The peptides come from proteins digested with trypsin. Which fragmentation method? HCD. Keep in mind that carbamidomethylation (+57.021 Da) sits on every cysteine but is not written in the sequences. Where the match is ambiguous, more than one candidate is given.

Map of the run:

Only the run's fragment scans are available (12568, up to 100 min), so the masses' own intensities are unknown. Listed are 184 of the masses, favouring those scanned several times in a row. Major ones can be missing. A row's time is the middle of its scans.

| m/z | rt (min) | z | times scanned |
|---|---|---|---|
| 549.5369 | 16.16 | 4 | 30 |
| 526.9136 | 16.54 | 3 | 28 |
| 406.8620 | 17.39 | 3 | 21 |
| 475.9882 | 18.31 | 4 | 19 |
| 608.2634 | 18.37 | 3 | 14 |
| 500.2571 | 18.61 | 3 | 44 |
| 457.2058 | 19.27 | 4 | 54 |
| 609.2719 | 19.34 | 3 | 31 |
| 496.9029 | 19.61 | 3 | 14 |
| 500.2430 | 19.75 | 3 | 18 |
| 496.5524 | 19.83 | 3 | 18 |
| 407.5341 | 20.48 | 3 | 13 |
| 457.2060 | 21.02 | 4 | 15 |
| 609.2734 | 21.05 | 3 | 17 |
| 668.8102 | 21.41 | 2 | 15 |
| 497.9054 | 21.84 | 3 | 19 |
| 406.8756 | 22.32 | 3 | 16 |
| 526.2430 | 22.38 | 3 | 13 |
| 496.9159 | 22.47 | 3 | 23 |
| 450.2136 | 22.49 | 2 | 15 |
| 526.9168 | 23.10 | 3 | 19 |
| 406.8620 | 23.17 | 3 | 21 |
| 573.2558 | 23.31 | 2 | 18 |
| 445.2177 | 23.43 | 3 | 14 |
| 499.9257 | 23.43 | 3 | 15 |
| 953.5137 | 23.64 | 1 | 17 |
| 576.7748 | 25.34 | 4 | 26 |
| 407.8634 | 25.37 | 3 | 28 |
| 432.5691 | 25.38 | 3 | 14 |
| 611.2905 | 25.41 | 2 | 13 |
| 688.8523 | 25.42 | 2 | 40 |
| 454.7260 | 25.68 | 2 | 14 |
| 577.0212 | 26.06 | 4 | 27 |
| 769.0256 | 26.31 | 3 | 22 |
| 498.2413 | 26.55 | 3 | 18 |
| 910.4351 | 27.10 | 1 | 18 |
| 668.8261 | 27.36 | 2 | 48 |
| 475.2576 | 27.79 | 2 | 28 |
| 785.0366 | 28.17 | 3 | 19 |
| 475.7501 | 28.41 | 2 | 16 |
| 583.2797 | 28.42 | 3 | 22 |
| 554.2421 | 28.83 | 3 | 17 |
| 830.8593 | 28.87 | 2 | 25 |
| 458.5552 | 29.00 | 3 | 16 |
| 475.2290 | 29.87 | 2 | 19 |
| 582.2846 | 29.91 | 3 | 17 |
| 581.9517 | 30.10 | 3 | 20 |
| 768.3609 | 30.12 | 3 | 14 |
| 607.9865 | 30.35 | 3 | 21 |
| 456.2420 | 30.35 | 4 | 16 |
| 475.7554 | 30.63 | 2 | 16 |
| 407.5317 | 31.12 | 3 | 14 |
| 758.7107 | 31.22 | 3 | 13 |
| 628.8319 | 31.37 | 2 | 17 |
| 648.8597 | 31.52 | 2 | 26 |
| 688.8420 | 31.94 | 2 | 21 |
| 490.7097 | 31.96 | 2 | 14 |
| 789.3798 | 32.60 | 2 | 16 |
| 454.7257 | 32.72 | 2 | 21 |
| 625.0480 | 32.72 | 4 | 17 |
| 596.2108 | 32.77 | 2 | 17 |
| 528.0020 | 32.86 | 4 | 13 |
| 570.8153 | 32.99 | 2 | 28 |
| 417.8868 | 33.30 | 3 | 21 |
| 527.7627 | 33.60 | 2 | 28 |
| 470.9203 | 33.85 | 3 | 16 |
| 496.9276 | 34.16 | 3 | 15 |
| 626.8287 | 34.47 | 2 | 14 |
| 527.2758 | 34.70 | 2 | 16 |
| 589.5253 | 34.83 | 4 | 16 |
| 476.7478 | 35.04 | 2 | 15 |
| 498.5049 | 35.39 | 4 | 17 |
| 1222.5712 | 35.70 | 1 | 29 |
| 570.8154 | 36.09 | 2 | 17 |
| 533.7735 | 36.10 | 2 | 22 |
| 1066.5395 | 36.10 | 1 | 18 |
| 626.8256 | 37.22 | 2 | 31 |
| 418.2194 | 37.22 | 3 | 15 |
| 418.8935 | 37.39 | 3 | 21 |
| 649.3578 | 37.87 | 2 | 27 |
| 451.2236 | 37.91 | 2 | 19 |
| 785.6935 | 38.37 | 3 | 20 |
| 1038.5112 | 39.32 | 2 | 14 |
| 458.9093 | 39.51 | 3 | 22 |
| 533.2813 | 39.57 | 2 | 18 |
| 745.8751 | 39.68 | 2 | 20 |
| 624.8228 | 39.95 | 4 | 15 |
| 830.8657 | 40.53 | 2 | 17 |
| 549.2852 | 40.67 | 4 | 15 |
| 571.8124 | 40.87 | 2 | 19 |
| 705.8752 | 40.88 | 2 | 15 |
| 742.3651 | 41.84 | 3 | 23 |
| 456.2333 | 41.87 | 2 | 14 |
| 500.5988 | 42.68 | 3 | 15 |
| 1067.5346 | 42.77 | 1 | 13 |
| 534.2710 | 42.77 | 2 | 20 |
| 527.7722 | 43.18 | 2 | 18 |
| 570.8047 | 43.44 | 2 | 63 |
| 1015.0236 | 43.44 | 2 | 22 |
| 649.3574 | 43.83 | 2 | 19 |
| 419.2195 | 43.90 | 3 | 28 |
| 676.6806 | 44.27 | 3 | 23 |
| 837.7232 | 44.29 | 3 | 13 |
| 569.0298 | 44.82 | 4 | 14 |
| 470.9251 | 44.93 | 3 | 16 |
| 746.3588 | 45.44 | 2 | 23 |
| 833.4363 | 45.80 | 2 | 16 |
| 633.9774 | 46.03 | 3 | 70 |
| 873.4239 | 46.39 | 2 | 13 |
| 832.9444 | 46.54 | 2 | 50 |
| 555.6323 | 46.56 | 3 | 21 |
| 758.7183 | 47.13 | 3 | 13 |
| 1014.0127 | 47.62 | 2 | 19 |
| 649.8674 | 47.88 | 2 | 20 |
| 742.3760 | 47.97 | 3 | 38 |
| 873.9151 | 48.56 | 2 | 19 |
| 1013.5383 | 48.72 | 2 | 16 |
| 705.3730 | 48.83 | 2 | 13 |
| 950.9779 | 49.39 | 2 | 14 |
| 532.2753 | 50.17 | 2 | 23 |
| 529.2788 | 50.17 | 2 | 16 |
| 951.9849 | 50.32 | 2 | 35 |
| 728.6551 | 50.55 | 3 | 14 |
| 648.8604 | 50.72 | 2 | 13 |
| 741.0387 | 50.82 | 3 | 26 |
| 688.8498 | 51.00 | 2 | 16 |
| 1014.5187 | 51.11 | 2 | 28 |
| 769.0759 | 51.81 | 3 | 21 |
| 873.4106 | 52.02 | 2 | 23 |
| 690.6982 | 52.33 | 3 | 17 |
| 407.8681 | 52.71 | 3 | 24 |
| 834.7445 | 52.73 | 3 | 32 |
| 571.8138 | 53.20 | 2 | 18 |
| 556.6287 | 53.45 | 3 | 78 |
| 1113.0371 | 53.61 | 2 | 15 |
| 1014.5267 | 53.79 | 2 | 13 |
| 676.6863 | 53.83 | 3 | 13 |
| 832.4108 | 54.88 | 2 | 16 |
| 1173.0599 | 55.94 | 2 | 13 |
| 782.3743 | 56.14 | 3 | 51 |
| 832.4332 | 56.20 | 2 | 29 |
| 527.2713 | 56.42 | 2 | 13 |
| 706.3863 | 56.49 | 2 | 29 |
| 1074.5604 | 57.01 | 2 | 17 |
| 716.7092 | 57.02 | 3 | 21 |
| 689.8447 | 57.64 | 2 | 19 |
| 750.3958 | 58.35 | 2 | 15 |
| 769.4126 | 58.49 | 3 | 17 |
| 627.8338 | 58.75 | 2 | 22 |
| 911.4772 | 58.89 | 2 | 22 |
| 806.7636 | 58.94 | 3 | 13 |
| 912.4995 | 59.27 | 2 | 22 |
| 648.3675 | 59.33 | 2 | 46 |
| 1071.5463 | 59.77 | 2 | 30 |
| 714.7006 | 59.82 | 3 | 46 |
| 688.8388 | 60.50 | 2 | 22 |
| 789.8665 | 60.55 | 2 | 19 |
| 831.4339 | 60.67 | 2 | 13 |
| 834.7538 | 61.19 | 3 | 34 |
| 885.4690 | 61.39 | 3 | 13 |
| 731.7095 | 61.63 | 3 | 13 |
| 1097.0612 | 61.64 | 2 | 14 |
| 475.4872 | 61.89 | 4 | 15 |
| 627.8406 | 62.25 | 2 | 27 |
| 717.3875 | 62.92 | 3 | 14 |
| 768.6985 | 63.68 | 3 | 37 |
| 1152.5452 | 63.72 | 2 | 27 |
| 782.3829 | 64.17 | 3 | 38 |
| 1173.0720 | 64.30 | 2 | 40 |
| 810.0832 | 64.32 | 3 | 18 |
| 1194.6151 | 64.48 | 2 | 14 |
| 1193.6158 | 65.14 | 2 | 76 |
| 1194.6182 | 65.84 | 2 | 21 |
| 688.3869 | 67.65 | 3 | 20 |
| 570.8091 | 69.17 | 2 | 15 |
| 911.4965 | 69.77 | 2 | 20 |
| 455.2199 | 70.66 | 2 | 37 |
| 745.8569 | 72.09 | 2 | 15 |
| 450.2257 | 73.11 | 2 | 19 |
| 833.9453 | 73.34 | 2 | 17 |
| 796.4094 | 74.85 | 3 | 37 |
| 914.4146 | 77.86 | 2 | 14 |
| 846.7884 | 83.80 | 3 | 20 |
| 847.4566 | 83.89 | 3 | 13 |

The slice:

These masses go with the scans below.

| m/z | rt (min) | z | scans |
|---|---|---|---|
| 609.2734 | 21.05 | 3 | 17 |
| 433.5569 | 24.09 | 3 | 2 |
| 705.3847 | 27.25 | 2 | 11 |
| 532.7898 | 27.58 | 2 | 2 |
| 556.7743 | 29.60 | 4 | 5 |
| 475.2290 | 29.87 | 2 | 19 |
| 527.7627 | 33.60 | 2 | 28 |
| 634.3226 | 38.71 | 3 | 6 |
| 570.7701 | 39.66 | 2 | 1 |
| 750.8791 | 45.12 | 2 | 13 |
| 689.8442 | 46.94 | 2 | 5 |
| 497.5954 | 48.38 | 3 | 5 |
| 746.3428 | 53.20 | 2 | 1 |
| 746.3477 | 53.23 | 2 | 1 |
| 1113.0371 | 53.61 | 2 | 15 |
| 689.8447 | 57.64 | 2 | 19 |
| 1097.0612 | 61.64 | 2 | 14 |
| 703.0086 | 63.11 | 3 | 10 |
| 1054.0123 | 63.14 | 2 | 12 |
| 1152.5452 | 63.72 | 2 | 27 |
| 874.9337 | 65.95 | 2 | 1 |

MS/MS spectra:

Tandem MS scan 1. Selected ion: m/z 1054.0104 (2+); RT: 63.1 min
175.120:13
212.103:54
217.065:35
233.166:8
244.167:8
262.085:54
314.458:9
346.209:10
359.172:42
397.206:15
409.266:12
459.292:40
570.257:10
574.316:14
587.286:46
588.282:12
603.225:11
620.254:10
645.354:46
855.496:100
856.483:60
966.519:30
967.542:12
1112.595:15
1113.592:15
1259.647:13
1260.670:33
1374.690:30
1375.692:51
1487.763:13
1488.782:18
Match: M(+15.99)NPNFLDFEQPIADLQAK
Match confidence: confident, 99%
Close rivals: none
Fragment matches: 346.209 (y3), 459.292 (y4), 574.316 (y5), 645.354 (y6), 855.496 (y8), 1112.595 (y10), 1259.647 (y11), 1374.690 (y12), 1487.763 (y13), 262.085 (b2), 620.254 (b5), 966.519 (y9-NH3), 603.225 (b5-NH3), 212.103 (int. NP), 359.172 (int. PNF), 397.206 (int. PIAD), 587.286 (int. PNFLD), 1113.592 (y10+i)

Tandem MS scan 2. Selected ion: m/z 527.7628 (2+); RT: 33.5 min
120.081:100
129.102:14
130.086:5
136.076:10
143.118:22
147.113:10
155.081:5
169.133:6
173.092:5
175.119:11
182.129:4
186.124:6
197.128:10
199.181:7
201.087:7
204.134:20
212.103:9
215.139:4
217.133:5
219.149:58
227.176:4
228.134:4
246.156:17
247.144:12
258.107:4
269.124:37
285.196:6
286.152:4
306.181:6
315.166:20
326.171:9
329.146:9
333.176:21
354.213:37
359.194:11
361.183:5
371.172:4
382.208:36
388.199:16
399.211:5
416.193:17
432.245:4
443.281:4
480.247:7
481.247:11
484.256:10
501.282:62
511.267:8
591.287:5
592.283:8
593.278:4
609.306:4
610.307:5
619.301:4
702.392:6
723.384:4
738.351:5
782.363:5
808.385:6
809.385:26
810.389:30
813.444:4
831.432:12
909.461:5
Match: FVAEQFEGK
Match confidence: confident, 99%
Close rivals: none
Fragment matches: 147.113 (y1), 204.134 (y2), 333.176 (y3), 480.247 (y4), 808.385 (y7), 247.144 (b2), 129.102 (y1-H2O), 130.086 (y1-NH3), 186.124 (y2-H2O), 315.166 (y3-H2O), 219.149 (a2), 329.146 (int. AEQ), 120.081 (F immonium)

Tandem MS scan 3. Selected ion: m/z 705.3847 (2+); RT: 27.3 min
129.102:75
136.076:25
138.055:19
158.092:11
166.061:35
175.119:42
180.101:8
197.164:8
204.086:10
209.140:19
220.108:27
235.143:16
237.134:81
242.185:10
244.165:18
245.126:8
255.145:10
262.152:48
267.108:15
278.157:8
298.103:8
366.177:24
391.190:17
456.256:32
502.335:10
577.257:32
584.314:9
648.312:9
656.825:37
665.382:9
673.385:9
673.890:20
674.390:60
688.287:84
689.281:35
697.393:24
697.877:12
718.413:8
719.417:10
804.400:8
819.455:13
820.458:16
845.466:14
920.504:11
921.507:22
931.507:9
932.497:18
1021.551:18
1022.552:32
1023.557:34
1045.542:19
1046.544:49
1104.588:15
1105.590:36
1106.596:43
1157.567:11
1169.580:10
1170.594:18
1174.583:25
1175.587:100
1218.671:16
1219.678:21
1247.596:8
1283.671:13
Match: KLM(+15.99)TTTSELITR
Match confidence: fairly confident, 90%
Close rivals: none
Fragment matches: 175.119 (y1), 502.335 (y4), 718.413 (y6), 819.455 (y7), 920.504 (y8), 1021.551 (y9), 242.185 (b2), 158.092 (y1-NH3), 1104.588 (y10-CH4SO), 673.385 (parent-CH4SO(2+))

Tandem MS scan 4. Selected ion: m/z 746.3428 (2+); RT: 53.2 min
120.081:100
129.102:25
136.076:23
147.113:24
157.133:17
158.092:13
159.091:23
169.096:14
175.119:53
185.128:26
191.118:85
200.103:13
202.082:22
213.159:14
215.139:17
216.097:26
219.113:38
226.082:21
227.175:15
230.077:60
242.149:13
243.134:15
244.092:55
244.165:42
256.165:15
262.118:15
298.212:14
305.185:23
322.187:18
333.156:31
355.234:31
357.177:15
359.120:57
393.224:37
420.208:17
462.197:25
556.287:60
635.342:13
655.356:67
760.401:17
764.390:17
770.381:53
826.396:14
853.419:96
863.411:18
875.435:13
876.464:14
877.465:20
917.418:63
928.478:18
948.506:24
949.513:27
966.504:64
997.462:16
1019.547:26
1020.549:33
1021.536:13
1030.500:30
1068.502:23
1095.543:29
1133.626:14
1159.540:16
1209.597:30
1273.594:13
Match: AFNEIM(+15.99)DVYAFR
Match confidence: fairly confident, 90%
Close rivals: none
Fragment matches: 175.119 (y1), 322.187 (y2), 393.224 (y3), 556.287 (y4), 655.356 (y5), 770.381 (y6), 917.418 (y7), 1030.500 (y8), 1159.540 (y9), 1273.594 (y10), 219.113 (b2), 333.156 (b3), 462.197 (b4), 158.092 (y1-NH3), 853.419 (y7-CH4SO), 966.504 (y8-CH4SO), 1095.543 (y9-CH4SO), 191.118 (a2), 357.177 (int. NEI), 120.081 (F immonium), 136.076 (Y immonium)

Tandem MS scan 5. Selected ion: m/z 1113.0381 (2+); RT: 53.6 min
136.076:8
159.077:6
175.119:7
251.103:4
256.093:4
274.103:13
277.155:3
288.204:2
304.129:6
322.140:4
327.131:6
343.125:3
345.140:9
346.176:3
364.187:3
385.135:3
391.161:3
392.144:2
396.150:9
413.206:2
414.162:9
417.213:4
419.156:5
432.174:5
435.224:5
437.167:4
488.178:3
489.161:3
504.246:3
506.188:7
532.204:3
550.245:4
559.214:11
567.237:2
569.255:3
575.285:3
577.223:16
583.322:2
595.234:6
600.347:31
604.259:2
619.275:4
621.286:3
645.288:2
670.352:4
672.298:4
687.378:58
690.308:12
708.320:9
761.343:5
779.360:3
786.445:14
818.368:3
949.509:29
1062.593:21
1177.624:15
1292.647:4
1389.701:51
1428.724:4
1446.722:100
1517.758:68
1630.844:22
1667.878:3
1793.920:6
Match: SADASYLAGPDDIYVSPSQIR
Match confidence: confident, 99%
Close rivals: none
Fragment matches: 175.119 (y1), 288.204 (y2), 600.347 (y5), 687.378 (y6), 786.445 (y7), 949.509 (y8), 1062.593 (y9), 1177.624 (y10), 1292.647 (y11), 1389.701 (y12), 1446.722 (y13), 1517.758 (y14), 1630.844 (y15), 1793.920 (y16), 159.077 (b2), 274.103 (b3), 345.140 (b4), 432.174 (b5), 595.234 (b6), 708.320 (b7), 779.360 (b8), 583.322 (y5-NH3), 670.352 (y6-NH3), 1428.724 (y13-H2O), 256.093 (b3-H2O), 327.131 (b4-H2O), 414.162 (b5-H2O), 577.223 (b6-H2O), 690.308 (b7-H2O), 761.343 (b8-H2O), 818.368 (b9-H2O), 567.237 (a6), 251.103 (int. SY), 277.155 (int. YL), 304.129 (int. ASY-H2O), 322.140 (int. ASY), 346.176 (int. SYL-H2O), 364.187 (int. SYL), 385.135 (int. GPDD), 435.224 (int. ASYL), 437.167 (int. DASY), 604.259 (int. PDDIY), 136.076 (Y immonium)

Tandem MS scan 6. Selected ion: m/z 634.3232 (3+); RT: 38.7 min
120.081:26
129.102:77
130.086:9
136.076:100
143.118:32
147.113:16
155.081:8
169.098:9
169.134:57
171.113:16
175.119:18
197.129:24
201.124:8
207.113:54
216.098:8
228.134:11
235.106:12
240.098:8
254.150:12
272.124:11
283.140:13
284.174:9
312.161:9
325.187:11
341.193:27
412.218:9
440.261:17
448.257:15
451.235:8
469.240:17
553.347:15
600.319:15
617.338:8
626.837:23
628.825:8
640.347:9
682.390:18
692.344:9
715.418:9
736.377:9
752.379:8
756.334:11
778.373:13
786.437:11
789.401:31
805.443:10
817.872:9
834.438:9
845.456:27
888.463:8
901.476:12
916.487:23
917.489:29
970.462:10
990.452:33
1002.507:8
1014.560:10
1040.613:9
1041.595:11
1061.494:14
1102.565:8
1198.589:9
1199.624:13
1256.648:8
Match: AYPVGASGPGQAYELVGHK
Match confidence: confident, 99%
Close rivals: none
Fragment matches: 147.113 (y1), 284.174 (y2), 341.193 (y3), 440.261 (y4), 553.347 (y5), 682.390 (y6), 845.456 (y7), 916.487 (y8), 235.106 (b2), 129.102 (y1-H2O), 130.086 (y1-NH3), 207.113 (a2), 216.098 (int. GAS), 228.134 (int. VGA), 254.150 (int. PVG), 283.140 (int. PGQ), 325.187 (int. PVGA), 412.218 (int. PVGAS), 469.240 (int. PVGASG), 136.076 (Y immonium)

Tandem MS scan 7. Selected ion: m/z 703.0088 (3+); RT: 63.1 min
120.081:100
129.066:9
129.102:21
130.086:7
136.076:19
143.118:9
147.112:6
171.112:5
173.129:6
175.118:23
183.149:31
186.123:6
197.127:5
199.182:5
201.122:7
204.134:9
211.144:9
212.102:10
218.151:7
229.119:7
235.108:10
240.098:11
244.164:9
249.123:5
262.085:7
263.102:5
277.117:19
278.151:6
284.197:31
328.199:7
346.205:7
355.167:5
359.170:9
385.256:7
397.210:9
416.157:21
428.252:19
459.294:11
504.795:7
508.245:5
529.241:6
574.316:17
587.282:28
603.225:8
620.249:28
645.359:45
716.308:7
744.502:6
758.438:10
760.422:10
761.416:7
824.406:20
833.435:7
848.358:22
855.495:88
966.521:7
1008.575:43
Same neutral mass as scan 1, at another charge and at about the same time. The peaks in common include that scan's b2, b5, y3, y4, y5, y6 and y8.
Match: M(+15.99)NPNFLDFEQPIADLQAK
Match confidence: confident, 99%
Close rivals: none
Fragment matches: 147.112 (y1), 218.151 (y2), 346.205 (y3), 459.294 (y4), 574.316 (y5), 645.359 (y6), 758.438 (y7), 855.495 (y8), 428.252 (y8(2+)), 262.085 (b2), 620.249 (b5), 848.358 (b7), 129.102 (y1-H2O), 130.086 (y1-NH3), 201.122 (y2-NH3), 328.199 (y3-H2O), 966.521 (y9-NH3), 603.225 (b5-NH3), 716.308 (b6-NH3), 183.149 (int. PI-CO), 211.144 (int. PI), 212.102 (int. NP), 229.119 (int. LD), 235.108 (int. DF-CO), 249.123 (int. FE-CO), 263.102 (int. DF), 277.117 (int. FE), 359.170 (int. PNF), 397.210 (int. PIAD), 587.282 (int. PNFLD), 120.081 (F immonium)

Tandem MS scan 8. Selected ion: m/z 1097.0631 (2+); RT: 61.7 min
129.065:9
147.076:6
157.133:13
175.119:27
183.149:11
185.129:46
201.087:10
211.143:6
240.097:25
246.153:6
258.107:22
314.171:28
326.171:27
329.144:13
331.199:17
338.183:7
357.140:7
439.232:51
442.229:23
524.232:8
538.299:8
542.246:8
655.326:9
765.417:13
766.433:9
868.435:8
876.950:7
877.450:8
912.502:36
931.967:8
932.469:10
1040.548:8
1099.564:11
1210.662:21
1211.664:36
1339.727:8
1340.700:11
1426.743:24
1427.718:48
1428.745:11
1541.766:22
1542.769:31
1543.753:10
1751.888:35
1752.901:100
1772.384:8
Match: IAEQPLDSELGQFNLVTYR
Match confidence: confident, 99%
Close rivals: none
Fragment matches: 175.119 (y1), 338.183 (y2), 439.232 (y3), 538.299 (y4), 765.417 (y6), 912.502 (y7), 1040.548 (y8), 1210.662 (y10), 1339.727 (y11), 1426.743 (y12), 1541.766 (y13), 1751.888 (y15), 185.129 (b2), 314.171 (b3), 442.229 (b4), 1542.769 (b14), 931.967 (y16-NH3(2+)), 157.133 (a2), 183.149 (int. PL-CO), 201.087 (int. AE), 211.143 (int. PL), 240.097 (int. EQ-H2O), 258.107 (int. EQ), 326.171 (int. PLD), 329.144 (int. AEQ), 542.246 (int. PLDSE), 932.469 (y16-NH3(2+)+i)

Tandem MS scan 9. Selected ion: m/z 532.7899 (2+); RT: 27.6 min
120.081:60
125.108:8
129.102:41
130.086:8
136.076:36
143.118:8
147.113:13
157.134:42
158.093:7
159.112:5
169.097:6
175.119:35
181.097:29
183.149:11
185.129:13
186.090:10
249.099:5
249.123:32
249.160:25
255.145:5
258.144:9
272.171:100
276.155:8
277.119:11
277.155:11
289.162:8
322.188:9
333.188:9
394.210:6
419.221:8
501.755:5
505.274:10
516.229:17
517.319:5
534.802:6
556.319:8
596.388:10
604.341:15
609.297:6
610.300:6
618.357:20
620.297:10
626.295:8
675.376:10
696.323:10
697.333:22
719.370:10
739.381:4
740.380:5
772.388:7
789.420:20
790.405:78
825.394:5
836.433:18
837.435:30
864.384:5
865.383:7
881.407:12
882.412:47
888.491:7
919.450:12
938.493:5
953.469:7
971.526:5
Match: KTPLESFSR
Match confidence: tentative, 60%
Close rivals: KFGQSQTLR, doubtful, 5%
Fragment matches, taking the likeliest candidate: 175.119 (y1), 158.093 (y1-NH3), 919.450 (y8-NH3), 120.081 (F immonium)

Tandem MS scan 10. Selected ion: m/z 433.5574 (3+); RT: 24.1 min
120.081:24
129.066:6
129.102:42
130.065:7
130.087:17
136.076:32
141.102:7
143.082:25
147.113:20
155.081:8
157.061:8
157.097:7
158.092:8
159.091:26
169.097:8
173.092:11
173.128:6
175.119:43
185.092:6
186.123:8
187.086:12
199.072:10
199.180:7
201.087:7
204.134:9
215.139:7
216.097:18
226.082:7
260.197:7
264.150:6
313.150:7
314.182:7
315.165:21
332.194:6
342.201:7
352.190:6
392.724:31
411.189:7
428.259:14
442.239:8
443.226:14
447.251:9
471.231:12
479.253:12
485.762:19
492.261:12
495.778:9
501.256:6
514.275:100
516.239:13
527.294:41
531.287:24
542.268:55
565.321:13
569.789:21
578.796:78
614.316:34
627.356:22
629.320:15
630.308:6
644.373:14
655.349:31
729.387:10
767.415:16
Match: AAEGWTRPPSAR
Match confidence: confident, 99%
Close rivals: none
Fragment matches: 175.119 (y1), 527.294 (y5), 264.150 (y5(2+)), 342.201 (y6(2+)), 392.724 (y7(2+)), 485.762 (y8(2+)), 514.275 (y9(2+)), 578.796 (y10(2+)), 614.316 (y11(2+)), 143.082 (b2), 158.092 (y1-NH3), 767.415 (y7-NH3), 569.789 (y10-H2O(2+)), 157.097 (int. PS-CO), 173.092 (int. AE-CO), 185.092 (int. PS), 201.087 (int. AE), 501.256 (int. GWTR), 159.091 (W immonium)

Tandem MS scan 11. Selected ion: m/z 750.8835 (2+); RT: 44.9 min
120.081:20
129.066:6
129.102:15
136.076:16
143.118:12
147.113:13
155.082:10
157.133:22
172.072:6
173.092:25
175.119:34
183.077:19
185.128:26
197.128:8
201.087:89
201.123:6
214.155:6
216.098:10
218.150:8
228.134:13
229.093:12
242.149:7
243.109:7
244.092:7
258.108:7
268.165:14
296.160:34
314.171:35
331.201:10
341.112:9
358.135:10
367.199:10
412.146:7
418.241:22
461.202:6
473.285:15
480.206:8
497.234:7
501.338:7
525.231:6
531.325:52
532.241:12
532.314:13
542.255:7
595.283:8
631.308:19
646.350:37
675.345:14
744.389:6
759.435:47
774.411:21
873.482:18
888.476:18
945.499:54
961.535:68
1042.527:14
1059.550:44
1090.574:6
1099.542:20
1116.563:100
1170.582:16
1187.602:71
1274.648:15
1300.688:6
Match: EALAGNGELDLSGVR
Match confidence: confident, 99%
Close rivals: none
Fragment matches: 175.119 (y1), 418.241 (y4), 531.325 (y5), 646.350 (y6), 759.435 (y7), 888.476 (y8), 945.499 (y9), 1059.550 (y10), 1116.563 (y11), 1187.602 (y12), 1300.688 (y13), 201.087 (b2), 314.171 (b3), 1099.542 (y11-NH3), 183.077 (b2-H2O), 296.160 (b3-H2O), 367.199 (b4-H2O), 595.283 (b7-H2O), 173.092 (a2), 129.066 (int. AG), 157.133 (int. AL-CO), 172.072 (int. GN), 185.128 (int. AL), 201.123 (int. LS), 229.093 (int. GNG), 242.149 (int. LAG), 243.109 (int. AGN), 358.135 (int. GNGE)
Likely interfering peptide: VQSQWVVSDGQLR [z=2] - 228.134 (b2), 473.285 (y4), 675.345 (y6), 774.411 (y7), 873.482 (y8), 1274.648 (y11)

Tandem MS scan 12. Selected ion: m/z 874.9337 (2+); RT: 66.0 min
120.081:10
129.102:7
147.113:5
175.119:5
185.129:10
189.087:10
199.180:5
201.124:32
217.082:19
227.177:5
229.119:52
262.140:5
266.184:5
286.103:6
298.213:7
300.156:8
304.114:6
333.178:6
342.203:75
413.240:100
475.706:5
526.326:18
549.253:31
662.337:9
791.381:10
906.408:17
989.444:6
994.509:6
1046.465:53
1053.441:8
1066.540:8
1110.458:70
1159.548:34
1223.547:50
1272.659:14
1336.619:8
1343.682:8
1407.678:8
Match: DIIAILGM(+15.99)DELSEADK
Match confidence: confident, 99%
Close rivals: none
Fragment matches: 147.113 (y1), 262.140 (y2), 333.178 (y3), 549.253 (y5), 662.337 (y6), 791.381 (y7), 906.408 (y8), 1053.441 (y9), 1110.458 (y10), 1223.547 (y11), 1407.678 (y13), 229.119 (b2), 342.203 (b3), 413.240 (b4), 526.326 (b5), 129.102 (y1-H2O), 989.444 (y9-CH4SO), 1046.465 (y10-CH4SO), 1159.548 (y11-CH4SO), 201.124 (a2), 185.129 (int. IA), 189.087 (int. SE-CO), 199.180 (int. II-CO), 217.082 (int. SE), 227.177 (int. II), 298.213 (int. IIA)

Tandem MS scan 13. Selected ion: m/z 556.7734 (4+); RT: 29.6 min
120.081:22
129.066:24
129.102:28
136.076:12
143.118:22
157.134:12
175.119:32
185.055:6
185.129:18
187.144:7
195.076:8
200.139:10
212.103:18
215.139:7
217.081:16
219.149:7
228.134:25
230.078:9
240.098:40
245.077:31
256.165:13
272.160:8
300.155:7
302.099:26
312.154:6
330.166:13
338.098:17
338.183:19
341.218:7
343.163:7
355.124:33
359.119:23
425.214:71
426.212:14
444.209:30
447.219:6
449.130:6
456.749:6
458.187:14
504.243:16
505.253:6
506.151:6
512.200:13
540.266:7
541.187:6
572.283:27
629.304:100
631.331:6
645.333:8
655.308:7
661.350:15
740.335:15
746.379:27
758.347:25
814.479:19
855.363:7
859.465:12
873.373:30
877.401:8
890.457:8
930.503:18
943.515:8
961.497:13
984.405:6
Match: LTKPDEM(+15.99)ADFVATQGVDKDK
Match confidence: fairly confident, 90%
Close rivals: none
Fragment matches: 661.350 (y6), 890.457 (y8), 961.497 (y9), 215.139 (b2), 129.102 (y1-H2O), 187.144 (a2), 120.081 (F immonium)

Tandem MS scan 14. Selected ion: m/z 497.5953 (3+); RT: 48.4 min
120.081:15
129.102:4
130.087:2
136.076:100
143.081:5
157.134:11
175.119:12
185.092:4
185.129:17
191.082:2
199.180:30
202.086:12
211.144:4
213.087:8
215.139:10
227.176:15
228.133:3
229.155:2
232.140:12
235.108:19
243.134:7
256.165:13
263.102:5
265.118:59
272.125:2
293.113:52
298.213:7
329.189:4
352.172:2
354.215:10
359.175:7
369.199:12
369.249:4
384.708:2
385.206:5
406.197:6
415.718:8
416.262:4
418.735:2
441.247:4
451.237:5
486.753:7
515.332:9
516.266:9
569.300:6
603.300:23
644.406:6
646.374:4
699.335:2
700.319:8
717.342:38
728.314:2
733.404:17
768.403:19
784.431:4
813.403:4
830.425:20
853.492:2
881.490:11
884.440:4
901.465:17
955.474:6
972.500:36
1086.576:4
Match: YEIIAALNSFHGR
Match confidence: confident, 99%
Close rivals: none
Fragment matches: 175.119 (y1), 232.140 (y2), 369.199 (y3), 516.266 (y4), 603.300 (y5), 717.342 (y6), 359.175 (y6(2+)), 830.425 (y7), 415.718 (y7(2+)), 901.465 (y8), 451.237 (y8(2+)), 972.500 (y9), 486.753 (y9(2+)), 293.113 (b2), 406.197 (b3), 352.172 (y3-NH3), 699.335 (y6-H2O), 700.319 (y6-NH3), 813.403 (y7-NH3), 884.440 (y8-NH3), 955.474 (y9-NH3), 265.118 (a2), 143.081 (int. AA), 157.134 (int. IA-CO), 185.129 (int. IA), 199.180 (int. II-CO), 215.139 (int. EI-CO), 227.176 (int. II), 228.133 (int. LN), 235.108 (int. SF), 243.134 (int. EI), 256.165 (int. IAA), 298.213 (int. IIA), 369.249 (int. IIAA), 120.081 (F immonium), 136.076 (Y immonium)

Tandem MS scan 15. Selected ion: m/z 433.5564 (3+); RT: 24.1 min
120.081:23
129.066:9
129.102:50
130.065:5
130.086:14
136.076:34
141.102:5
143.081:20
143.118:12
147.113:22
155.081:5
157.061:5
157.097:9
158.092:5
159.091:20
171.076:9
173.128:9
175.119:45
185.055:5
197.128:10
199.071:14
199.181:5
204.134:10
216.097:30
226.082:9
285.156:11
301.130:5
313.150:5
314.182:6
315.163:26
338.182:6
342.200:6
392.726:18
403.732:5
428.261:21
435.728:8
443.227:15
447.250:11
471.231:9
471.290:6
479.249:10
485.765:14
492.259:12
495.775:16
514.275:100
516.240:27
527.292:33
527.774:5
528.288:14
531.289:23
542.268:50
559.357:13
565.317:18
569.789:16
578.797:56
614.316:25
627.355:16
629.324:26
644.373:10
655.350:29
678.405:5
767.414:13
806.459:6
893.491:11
The same precursor as scan 10 and at about the same time. Recurring here: scan 10's y1, y5, y6(2+), y7(2+), y8(2+), y9(2+), y10(2+) and y11(2+).
Match: AAEGWTRPPSAR
Match confidence: confident, 99%
Close rivals: none
Fragment matches: 175.119 (y1), 527.292 (y5), 342.200 (y6(2+)), 392.726 (y7(2+)), 485.765 (y8(2+)), 514.275 (y9(2+)), 578.797 (y10(2+)), 614.316 (y11(2+)), 143.081 (b2), 158.092 (y1-NH3), 767.414 (y7-NH3), 569.789 (y10-H2O(2+)), 159.091 (W immonium)

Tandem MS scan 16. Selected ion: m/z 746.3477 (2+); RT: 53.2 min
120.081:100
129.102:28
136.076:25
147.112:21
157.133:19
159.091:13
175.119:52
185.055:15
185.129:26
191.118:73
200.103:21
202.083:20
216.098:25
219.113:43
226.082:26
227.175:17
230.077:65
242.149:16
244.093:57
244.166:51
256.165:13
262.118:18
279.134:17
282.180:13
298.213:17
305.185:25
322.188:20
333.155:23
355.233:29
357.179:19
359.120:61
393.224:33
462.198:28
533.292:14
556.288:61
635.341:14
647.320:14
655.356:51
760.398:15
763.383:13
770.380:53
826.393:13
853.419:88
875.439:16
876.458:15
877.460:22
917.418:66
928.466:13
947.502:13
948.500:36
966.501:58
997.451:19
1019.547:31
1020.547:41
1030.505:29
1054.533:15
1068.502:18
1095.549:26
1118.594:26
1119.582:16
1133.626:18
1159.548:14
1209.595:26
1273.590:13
Same precursor as scan 4 and at about the same time. Shared peaks include that scan's y3, y4, y5, y6, y7, y8, y9 and y10.
Match: AFNEIM(+15.99)DVYAFR
Match confidence: confident, 99%
Close rivals: none
Fragment matches: 175.119 (y1), 322.188 (y2), 393.224 (y3), 556.288 (y4), 655.356 (y5), 770.380 (y6), 917.418 (y7), 1030.505 (y8), 1159.548 (y9), 1273.590 (y10), 219.113 (b2), 333.155 (b3), 462.198 (b4), 853.419 (y7-CH4SO), 966.501 (y8-CH4SO), 1095.549 (y9-CH4SO), 1209.595 (y10-CH4SO), 191.118 (a2), 357.179 (int. NEI), 120.081 (F immonium), 136.076 (Y immonium)
Likely interfering peptide: NDELAALETLDTGK [z=2] - 147.112 (y1), 230.077 (b2), 359.120 (b3), 533.292 (y5), 763.383 (y7), 947.502 (y9)

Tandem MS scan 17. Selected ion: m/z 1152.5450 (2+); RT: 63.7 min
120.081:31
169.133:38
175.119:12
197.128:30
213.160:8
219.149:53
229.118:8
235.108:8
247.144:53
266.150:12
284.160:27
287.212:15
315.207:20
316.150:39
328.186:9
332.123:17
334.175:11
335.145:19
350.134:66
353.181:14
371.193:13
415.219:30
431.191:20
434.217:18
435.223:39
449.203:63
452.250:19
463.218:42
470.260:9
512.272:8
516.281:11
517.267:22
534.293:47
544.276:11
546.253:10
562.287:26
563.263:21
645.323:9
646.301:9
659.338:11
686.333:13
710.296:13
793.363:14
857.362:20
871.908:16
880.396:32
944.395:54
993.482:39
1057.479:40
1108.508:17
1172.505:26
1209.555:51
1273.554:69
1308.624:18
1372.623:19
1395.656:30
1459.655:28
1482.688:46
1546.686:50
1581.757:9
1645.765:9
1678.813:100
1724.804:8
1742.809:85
Match: VFSDLPVSSVTDLSFM(+15.99)EVCR
Match confidence: confident, 99%
Close rivals: none
Fragment matches: 175.119 (y1), 335.145 (y2), 434.217 (y3), 563.263 (y4), 710.296 (y5), 857.362 (y6), 944.395 (y7), 1057.479 (y8), 1172.505 (y9), 1273.554 (y10), 1372.623 (y11), 1459.655 (y12), 1546.686 (y13), 1645.765 (y14), 1742.809 (y15), 871.908 (y15(2+)), 247.144 (b2), 334.175 (b3), 449.203 (b4), 562.287 (b5), 659.338 (b6), 646.301 (y5-CH4SO), 793.363 (y6-CH4SO), 880.396 (y7-CH4SO), 993.482 (y8-CH4SO), 1108.508 (y9-CH4SO), 1209.555 (y10-CH4SO), 1308.624 (y11-CH4SO), 1395.656 (y12-CH4SO), 1482.688 (y13-CH4SO), 1581.757 (y14-CH4SO), 1678.813 (y15-CH4SO), 1724.804 (y15-H2O), 431.191 (b4-H2O), 544.276 (b5-H2O), 219.149 (a2), 534.293 (a5), 169.133 (int. PV-CO), 197.128 (int. PV), 229.118 (int. DL), 235.108 (int. FS), 266.150 (int. PVS-H2O), 284.160 (int. PVS), 316.150 (int. SDL), 332.123 (int. FSD-H2O), 350.134 (int. FSD), 371.193 (int. PVSS), 463.218 (int. FSDL), 470.260 (int. PVSSV), 120.081 (F immonium)

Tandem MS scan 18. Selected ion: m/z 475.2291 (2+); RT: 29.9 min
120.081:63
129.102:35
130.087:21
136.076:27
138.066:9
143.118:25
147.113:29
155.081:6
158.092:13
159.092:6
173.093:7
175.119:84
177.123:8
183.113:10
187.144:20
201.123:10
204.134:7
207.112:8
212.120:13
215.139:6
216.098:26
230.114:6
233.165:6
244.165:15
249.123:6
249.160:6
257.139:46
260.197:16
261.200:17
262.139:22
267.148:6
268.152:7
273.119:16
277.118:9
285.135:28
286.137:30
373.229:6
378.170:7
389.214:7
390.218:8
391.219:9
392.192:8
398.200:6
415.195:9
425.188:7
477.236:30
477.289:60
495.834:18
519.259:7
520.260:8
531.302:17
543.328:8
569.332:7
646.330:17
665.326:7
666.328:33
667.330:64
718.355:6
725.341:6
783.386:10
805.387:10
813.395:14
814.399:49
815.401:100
Match: HFFEVDR
Match confidence: leaning, 75%
Close rivals: none
Fragment matches: 175.119 (y1), 389.214 (y3), 665.326 (y5), 285.135 (b2), 158.092 (y1-NH3), 273.119 (y2-NH3), 257.139 (a2), 120.081 (F immonium)

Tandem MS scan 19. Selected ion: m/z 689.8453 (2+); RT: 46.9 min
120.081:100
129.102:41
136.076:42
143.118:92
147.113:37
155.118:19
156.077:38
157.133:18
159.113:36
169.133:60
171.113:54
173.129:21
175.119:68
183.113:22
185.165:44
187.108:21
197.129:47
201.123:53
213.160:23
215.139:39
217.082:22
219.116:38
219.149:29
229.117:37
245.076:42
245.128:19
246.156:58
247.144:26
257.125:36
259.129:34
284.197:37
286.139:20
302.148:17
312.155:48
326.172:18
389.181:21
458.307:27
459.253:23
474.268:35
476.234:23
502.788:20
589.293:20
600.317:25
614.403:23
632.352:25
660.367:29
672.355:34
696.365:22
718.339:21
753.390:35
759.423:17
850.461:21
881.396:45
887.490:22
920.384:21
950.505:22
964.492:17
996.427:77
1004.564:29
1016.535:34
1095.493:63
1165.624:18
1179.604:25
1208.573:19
Match: FVIVTDDDIN(+0.98)AR
Match confidence: leaning, 80%
Close rivals: none
Fragment matches: 175.119 (y1), 246.156 (y2), 474.268 (y4), 589.293 (y5), 247.144 (b2), 219.149 (a2), 120.081 (F immonium)

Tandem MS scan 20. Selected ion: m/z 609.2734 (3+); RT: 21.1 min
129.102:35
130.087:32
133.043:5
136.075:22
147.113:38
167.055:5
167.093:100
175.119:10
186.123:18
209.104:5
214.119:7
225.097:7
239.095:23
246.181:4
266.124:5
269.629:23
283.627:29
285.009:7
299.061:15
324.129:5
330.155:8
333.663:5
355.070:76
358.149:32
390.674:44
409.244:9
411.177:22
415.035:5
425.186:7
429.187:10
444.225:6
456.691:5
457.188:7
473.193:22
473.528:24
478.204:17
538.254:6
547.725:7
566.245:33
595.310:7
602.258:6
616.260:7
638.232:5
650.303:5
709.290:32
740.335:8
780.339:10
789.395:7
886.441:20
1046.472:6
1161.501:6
Match: unassigned

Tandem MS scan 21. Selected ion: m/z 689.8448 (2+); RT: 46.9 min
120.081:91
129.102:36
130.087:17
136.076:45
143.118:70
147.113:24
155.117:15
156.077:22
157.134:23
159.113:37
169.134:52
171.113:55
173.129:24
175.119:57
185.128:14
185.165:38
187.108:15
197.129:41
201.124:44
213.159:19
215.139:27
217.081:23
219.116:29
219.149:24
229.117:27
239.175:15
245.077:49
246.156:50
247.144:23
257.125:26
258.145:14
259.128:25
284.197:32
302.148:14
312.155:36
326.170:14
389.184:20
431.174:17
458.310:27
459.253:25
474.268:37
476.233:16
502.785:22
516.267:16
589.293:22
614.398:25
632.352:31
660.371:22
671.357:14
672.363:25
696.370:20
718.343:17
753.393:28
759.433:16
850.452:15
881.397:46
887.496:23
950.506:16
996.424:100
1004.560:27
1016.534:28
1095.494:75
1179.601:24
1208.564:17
Match: FVIVTDDDIN(+0.98)AR
Match confidence: leaning, 65%
Close rivals: VALEEAYEQAQK, doubtful, 15%
Fragment matches, taking the likeliest candidate: 175.119 (y1), 246.156 (y2), 474.268 (y4), 589.293 (y5), 247.144 (b2), 219.149 (a2), 120.081 (F immonium)

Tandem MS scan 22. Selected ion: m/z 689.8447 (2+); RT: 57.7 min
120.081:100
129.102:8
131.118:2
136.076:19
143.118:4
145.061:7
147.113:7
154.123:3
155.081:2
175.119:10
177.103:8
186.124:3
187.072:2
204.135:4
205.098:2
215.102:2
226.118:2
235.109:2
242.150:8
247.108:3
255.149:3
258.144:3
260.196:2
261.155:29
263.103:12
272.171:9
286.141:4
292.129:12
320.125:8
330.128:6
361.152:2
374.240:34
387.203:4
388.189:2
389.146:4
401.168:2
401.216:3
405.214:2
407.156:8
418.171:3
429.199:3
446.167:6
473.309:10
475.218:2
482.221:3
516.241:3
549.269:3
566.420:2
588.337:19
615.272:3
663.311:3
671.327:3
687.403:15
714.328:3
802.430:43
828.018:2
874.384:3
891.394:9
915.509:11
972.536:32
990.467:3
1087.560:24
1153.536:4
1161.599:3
Match: SGFDGLDVDVLGGK
Match confidence: confident, 99%
Close rivals: none
Fragment matches: 147.113 (y1), 204.135 (y2), 261.155 (y3), 374.240 (y4), 473.309 (y5), 588.337 (y6), 687.403 (y7), 802.430 (y8), 915.509 (y9), 972.536 (y10), 1087.560 (y11), 145.061 (b2), 292.129 (b3), 407.156 (b4), 129.102 (y1-H2O), 186.124 (y2-H2O), 389.146 (b4-H2O), 446.167 (b5-H2O), 177.103 (int. GF-CO), 205.098 (int. GF), 215.102 (int. DV), 235.109 (int. FD-CO), 263.103 (int. FD), 286.141 (int. DGL), 320.125 (int. GFD), 330.128 (int. DVD), 401.168 (int. DGLD), 429.199 (int. DVDV), 120.081 (F immonium)

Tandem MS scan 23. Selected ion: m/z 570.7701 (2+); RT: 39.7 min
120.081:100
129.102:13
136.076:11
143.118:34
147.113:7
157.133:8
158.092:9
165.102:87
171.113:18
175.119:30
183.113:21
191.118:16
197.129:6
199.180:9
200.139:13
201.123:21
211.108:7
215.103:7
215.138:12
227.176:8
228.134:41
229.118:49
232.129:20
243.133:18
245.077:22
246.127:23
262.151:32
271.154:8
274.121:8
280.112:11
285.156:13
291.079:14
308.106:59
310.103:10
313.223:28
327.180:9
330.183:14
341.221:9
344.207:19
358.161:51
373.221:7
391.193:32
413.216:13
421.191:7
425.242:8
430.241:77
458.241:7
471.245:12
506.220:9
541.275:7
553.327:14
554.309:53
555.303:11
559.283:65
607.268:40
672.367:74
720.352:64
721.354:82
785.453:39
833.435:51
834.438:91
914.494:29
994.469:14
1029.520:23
Match: FCIITDESR
Match confidence: confident, 99%
Close rivals: none
Fragment matches: 175.119 (y1), 262.151 (y2), 391.193 (y3), 506.220 (y4), 607.268 (y5), 720.352 (y6), 833.435 (y7), 308.106 (b2), 421.191 (b3), 158.092 (y1-NH3), 280.112 (a2), 120.081 (F immonium)

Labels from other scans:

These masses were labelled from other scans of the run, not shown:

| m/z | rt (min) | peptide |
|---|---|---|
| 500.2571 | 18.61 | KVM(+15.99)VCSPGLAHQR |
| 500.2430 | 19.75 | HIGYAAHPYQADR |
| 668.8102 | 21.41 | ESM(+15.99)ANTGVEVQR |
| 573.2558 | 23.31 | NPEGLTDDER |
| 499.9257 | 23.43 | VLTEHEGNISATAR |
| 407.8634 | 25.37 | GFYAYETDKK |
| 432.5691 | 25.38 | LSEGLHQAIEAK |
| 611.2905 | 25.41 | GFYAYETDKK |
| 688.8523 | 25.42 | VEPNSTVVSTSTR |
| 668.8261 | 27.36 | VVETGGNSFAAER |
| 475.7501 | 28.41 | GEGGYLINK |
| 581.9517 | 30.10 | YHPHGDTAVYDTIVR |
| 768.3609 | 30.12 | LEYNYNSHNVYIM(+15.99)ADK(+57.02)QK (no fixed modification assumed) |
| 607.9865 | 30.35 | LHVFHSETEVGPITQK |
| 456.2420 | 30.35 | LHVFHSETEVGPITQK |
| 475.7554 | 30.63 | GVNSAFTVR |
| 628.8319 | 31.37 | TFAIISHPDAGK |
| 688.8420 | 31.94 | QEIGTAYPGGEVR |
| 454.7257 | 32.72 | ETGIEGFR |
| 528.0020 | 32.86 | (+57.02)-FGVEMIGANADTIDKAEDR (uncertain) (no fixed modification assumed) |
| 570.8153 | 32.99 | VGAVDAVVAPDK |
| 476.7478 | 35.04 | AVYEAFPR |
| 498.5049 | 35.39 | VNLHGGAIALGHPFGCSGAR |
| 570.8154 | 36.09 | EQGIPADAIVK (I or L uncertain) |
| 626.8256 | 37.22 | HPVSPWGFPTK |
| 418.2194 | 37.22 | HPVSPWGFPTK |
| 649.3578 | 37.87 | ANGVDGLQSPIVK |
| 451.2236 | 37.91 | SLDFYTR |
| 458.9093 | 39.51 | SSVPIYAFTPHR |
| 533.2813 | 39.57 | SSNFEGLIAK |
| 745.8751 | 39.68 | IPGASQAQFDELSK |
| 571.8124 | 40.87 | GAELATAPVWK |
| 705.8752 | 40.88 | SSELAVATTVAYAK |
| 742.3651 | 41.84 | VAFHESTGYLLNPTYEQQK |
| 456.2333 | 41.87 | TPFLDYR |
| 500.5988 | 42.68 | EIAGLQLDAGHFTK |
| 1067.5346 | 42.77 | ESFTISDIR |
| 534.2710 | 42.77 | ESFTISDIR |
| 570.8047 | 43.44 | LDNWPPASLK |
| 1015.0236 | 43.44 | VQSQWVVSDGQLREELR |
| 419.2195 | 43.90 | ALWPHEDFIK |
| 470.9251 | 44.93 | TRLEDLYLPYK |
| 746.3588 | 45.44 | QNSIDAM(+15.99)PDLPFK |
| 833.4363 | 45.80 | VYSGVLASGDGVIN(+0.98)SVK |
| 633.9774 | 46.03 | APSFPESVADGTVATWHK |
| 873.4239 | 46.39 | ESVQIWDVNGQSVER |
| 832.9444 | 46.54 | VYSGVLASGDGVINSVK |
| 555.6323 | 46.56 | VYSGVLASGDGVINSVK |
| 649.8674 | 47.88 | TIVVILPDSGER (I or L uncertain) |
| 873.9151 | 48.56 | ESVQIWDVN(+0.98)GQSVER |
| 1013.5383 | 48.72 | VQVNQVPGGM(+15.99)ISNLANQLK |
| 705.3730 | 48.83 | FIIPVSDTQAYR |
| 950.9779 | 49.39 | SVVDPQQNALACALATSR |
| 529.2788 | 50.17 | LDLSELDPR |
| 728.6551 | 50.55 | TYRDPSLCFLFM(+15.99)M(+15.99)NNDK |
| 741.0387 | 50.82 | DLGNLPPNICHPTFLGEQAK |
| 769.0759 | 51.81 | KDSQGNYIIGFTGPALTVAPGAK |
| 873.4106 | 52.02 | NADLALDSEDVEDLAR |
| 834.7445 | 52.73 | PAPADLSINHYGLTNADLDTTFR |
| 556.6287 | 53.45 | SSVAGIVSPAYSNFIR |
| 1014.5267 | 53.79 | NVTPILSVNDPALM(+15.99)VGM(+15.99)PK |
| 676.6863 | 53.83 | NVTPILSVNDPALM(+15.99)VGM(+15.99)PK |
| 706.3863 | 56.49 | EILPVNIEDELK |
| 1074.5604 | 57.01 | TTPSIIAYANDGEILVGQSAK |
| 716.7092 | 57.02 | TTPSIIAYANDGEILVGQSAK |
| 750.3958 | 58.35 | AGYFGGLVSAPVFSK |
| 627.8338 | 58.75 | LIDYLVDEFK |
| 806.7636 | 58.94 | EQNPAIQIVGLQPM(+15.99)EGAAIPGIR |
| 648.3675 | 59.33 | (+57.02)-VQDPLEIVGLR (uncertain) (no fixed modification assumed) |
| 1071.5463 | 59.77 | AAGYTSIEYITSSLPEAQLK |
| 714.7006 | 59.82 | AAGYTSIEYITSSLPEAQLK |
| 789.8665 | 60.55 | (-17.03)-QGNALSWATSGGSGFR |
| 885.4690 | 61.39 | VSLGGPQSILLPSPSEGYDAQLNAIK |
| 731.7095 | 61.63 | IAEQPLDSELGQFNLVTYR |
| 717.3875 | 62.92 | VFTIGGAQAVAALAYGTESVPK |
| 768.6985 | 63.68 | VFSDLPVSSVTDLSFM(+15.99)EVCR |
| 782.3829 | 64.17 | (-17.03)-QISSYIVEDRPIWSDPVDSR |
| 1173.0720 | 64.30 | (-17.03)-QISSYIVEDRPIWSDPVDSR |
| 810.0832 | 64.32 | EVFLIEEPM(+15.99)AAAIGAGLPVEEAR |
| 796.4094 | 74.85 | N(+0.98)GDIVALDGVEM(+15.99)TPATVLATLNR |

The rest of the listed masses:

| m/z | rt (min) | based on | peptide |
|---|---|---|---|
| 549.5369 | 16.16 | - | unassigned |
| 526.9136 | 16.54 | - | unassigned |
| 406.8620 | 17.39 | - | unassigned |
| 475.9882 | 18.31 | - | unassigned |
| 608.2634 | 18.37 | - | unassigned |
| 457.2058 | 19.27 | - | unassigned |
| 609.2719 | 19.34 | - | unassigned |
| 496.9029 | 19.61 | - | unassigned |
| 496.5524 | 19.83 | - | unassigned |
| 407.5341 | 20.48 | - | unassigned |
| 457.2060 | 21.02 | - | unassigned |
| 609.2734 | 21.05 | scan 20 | unassigned |
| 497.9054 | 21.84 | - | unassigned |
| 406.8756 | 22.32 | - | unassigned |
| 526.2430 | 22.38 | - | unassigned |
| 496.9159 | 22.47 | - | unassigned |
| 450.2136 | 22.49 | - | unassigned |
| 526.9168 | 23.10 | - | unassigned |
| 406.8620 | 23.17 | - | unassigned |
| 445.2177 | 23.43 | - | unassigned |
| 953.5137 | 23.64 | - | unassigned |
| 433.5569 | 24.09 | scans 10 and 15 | AAEGWTRPPSAR |
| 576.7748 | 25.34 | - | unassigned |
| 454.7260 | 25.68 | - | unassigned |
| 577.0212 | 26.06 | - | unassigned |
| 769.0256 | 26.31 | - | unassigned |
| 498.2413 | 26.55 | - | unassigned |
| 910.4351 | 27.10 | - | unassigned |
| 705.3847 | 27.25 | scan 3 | KLM(+15.99)TTTSELITR |
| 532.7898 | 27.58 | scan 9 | KTPLESFSR (uncertain) |
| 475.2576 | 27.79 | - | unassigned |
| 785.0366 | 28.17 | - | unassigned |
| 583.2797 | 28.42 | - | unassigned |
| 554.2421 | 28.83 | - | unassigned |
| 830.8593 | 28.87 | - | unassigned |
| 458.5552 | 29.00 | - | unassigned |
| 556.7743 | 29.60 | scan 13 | LTKPDEM(+15.99)ADFVATQGVDKDK |
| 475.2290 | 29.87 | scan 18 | HFFEVDR (uncertain) |
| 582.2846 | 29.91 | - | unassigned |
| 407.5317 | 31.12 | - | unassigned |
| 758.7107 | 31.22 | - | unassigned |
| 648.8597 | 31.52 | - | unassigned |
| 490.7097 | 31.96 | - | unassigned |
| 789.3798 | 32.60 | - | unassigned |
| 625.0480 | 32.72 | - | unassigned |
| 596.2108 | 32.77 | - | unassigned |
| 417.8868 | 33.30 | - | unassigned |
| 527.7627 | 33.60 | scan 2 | FVAEQFEGK |
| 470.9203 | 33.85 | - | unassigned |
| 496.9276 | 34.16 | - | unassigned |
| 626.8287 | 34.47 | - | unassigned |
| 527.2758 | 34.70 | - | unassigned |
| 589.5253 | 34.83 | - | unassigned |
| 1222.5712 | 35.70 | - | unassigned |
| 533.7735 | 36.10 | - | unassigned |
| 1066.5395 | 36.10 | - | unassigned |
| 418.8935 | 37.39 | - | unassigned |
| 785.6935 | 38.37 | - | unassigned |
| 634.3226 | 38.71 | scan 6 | AYPVGASGPGQAYELVGHK |
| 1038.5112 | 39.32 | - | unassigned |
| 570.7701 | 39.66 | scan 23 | FCIITDESR |
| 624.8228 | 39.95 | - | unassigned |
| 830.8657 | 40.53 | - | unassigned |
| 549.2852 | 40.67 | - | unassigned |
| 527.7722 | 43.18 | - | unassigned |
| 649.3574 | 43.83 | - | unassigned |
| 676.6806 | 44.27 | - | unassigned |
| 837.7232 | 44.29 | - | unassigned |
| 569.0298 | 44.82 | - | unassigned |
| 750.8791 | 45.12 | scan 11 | EALAGNGELDLSGVR |
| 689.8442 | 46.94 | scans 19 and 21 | FVIVTDDDIN(+0.98)AR (uncertain) |
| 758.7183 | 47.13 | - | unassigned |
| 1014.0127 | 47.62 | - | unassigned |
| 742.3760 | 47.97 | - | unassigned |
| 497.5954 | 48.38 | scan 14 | YEIIAALNSFHGR |
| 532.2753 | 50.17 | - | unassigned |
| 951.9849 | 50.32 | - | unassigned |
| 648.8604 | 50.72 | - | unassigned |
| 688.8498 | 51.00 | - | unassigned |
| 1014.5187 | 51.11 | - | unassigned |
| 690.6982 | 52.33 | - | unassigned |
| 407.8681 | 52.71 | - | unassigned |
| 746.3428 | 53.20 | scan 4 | AFNEIM(+15.99)DVYAFR |
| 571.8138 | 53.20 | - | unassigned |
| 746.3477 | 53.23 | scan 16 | AFNEIM(+15.99)DVYAFR |
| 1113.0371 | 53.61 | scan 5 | SADASYLAGPDDIYVSPSQIR |
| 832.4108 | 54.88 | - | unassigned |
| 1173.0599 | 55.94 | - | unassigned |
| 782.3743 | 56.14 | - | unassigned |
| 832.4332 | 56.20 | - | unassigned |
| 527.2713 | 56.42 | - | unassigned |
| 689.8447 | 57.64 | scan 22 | SGFDGLDVDVLGGK |
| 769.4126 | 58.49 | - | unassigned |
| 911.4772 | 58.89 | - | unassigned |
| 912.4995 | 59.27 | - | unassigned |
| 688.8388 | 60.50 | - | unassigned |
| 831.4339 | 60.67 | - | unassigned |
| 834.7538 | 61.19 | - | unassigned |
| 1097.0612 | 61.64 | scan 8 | IAEQPLDSELGQFNLVTYR |
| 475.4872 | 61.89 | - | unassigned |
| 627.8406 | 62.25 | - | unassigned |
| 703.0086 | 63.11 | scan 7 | M(+15.99)NPNFLDFEQPIADLQAK |
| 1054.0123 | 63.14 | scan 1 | M(+15.99)NPNFLDFEQPIADLQAK |
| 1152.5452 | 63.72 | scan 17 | VFSDLPVSSVTDLSFM(+15.99)EVCR |
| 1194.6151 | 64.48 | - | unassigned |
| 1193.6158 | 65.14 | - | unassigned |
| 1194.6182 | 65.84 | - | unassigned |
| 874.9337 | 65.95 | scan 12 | DIIAILGM(+15.99)DELSEADK |
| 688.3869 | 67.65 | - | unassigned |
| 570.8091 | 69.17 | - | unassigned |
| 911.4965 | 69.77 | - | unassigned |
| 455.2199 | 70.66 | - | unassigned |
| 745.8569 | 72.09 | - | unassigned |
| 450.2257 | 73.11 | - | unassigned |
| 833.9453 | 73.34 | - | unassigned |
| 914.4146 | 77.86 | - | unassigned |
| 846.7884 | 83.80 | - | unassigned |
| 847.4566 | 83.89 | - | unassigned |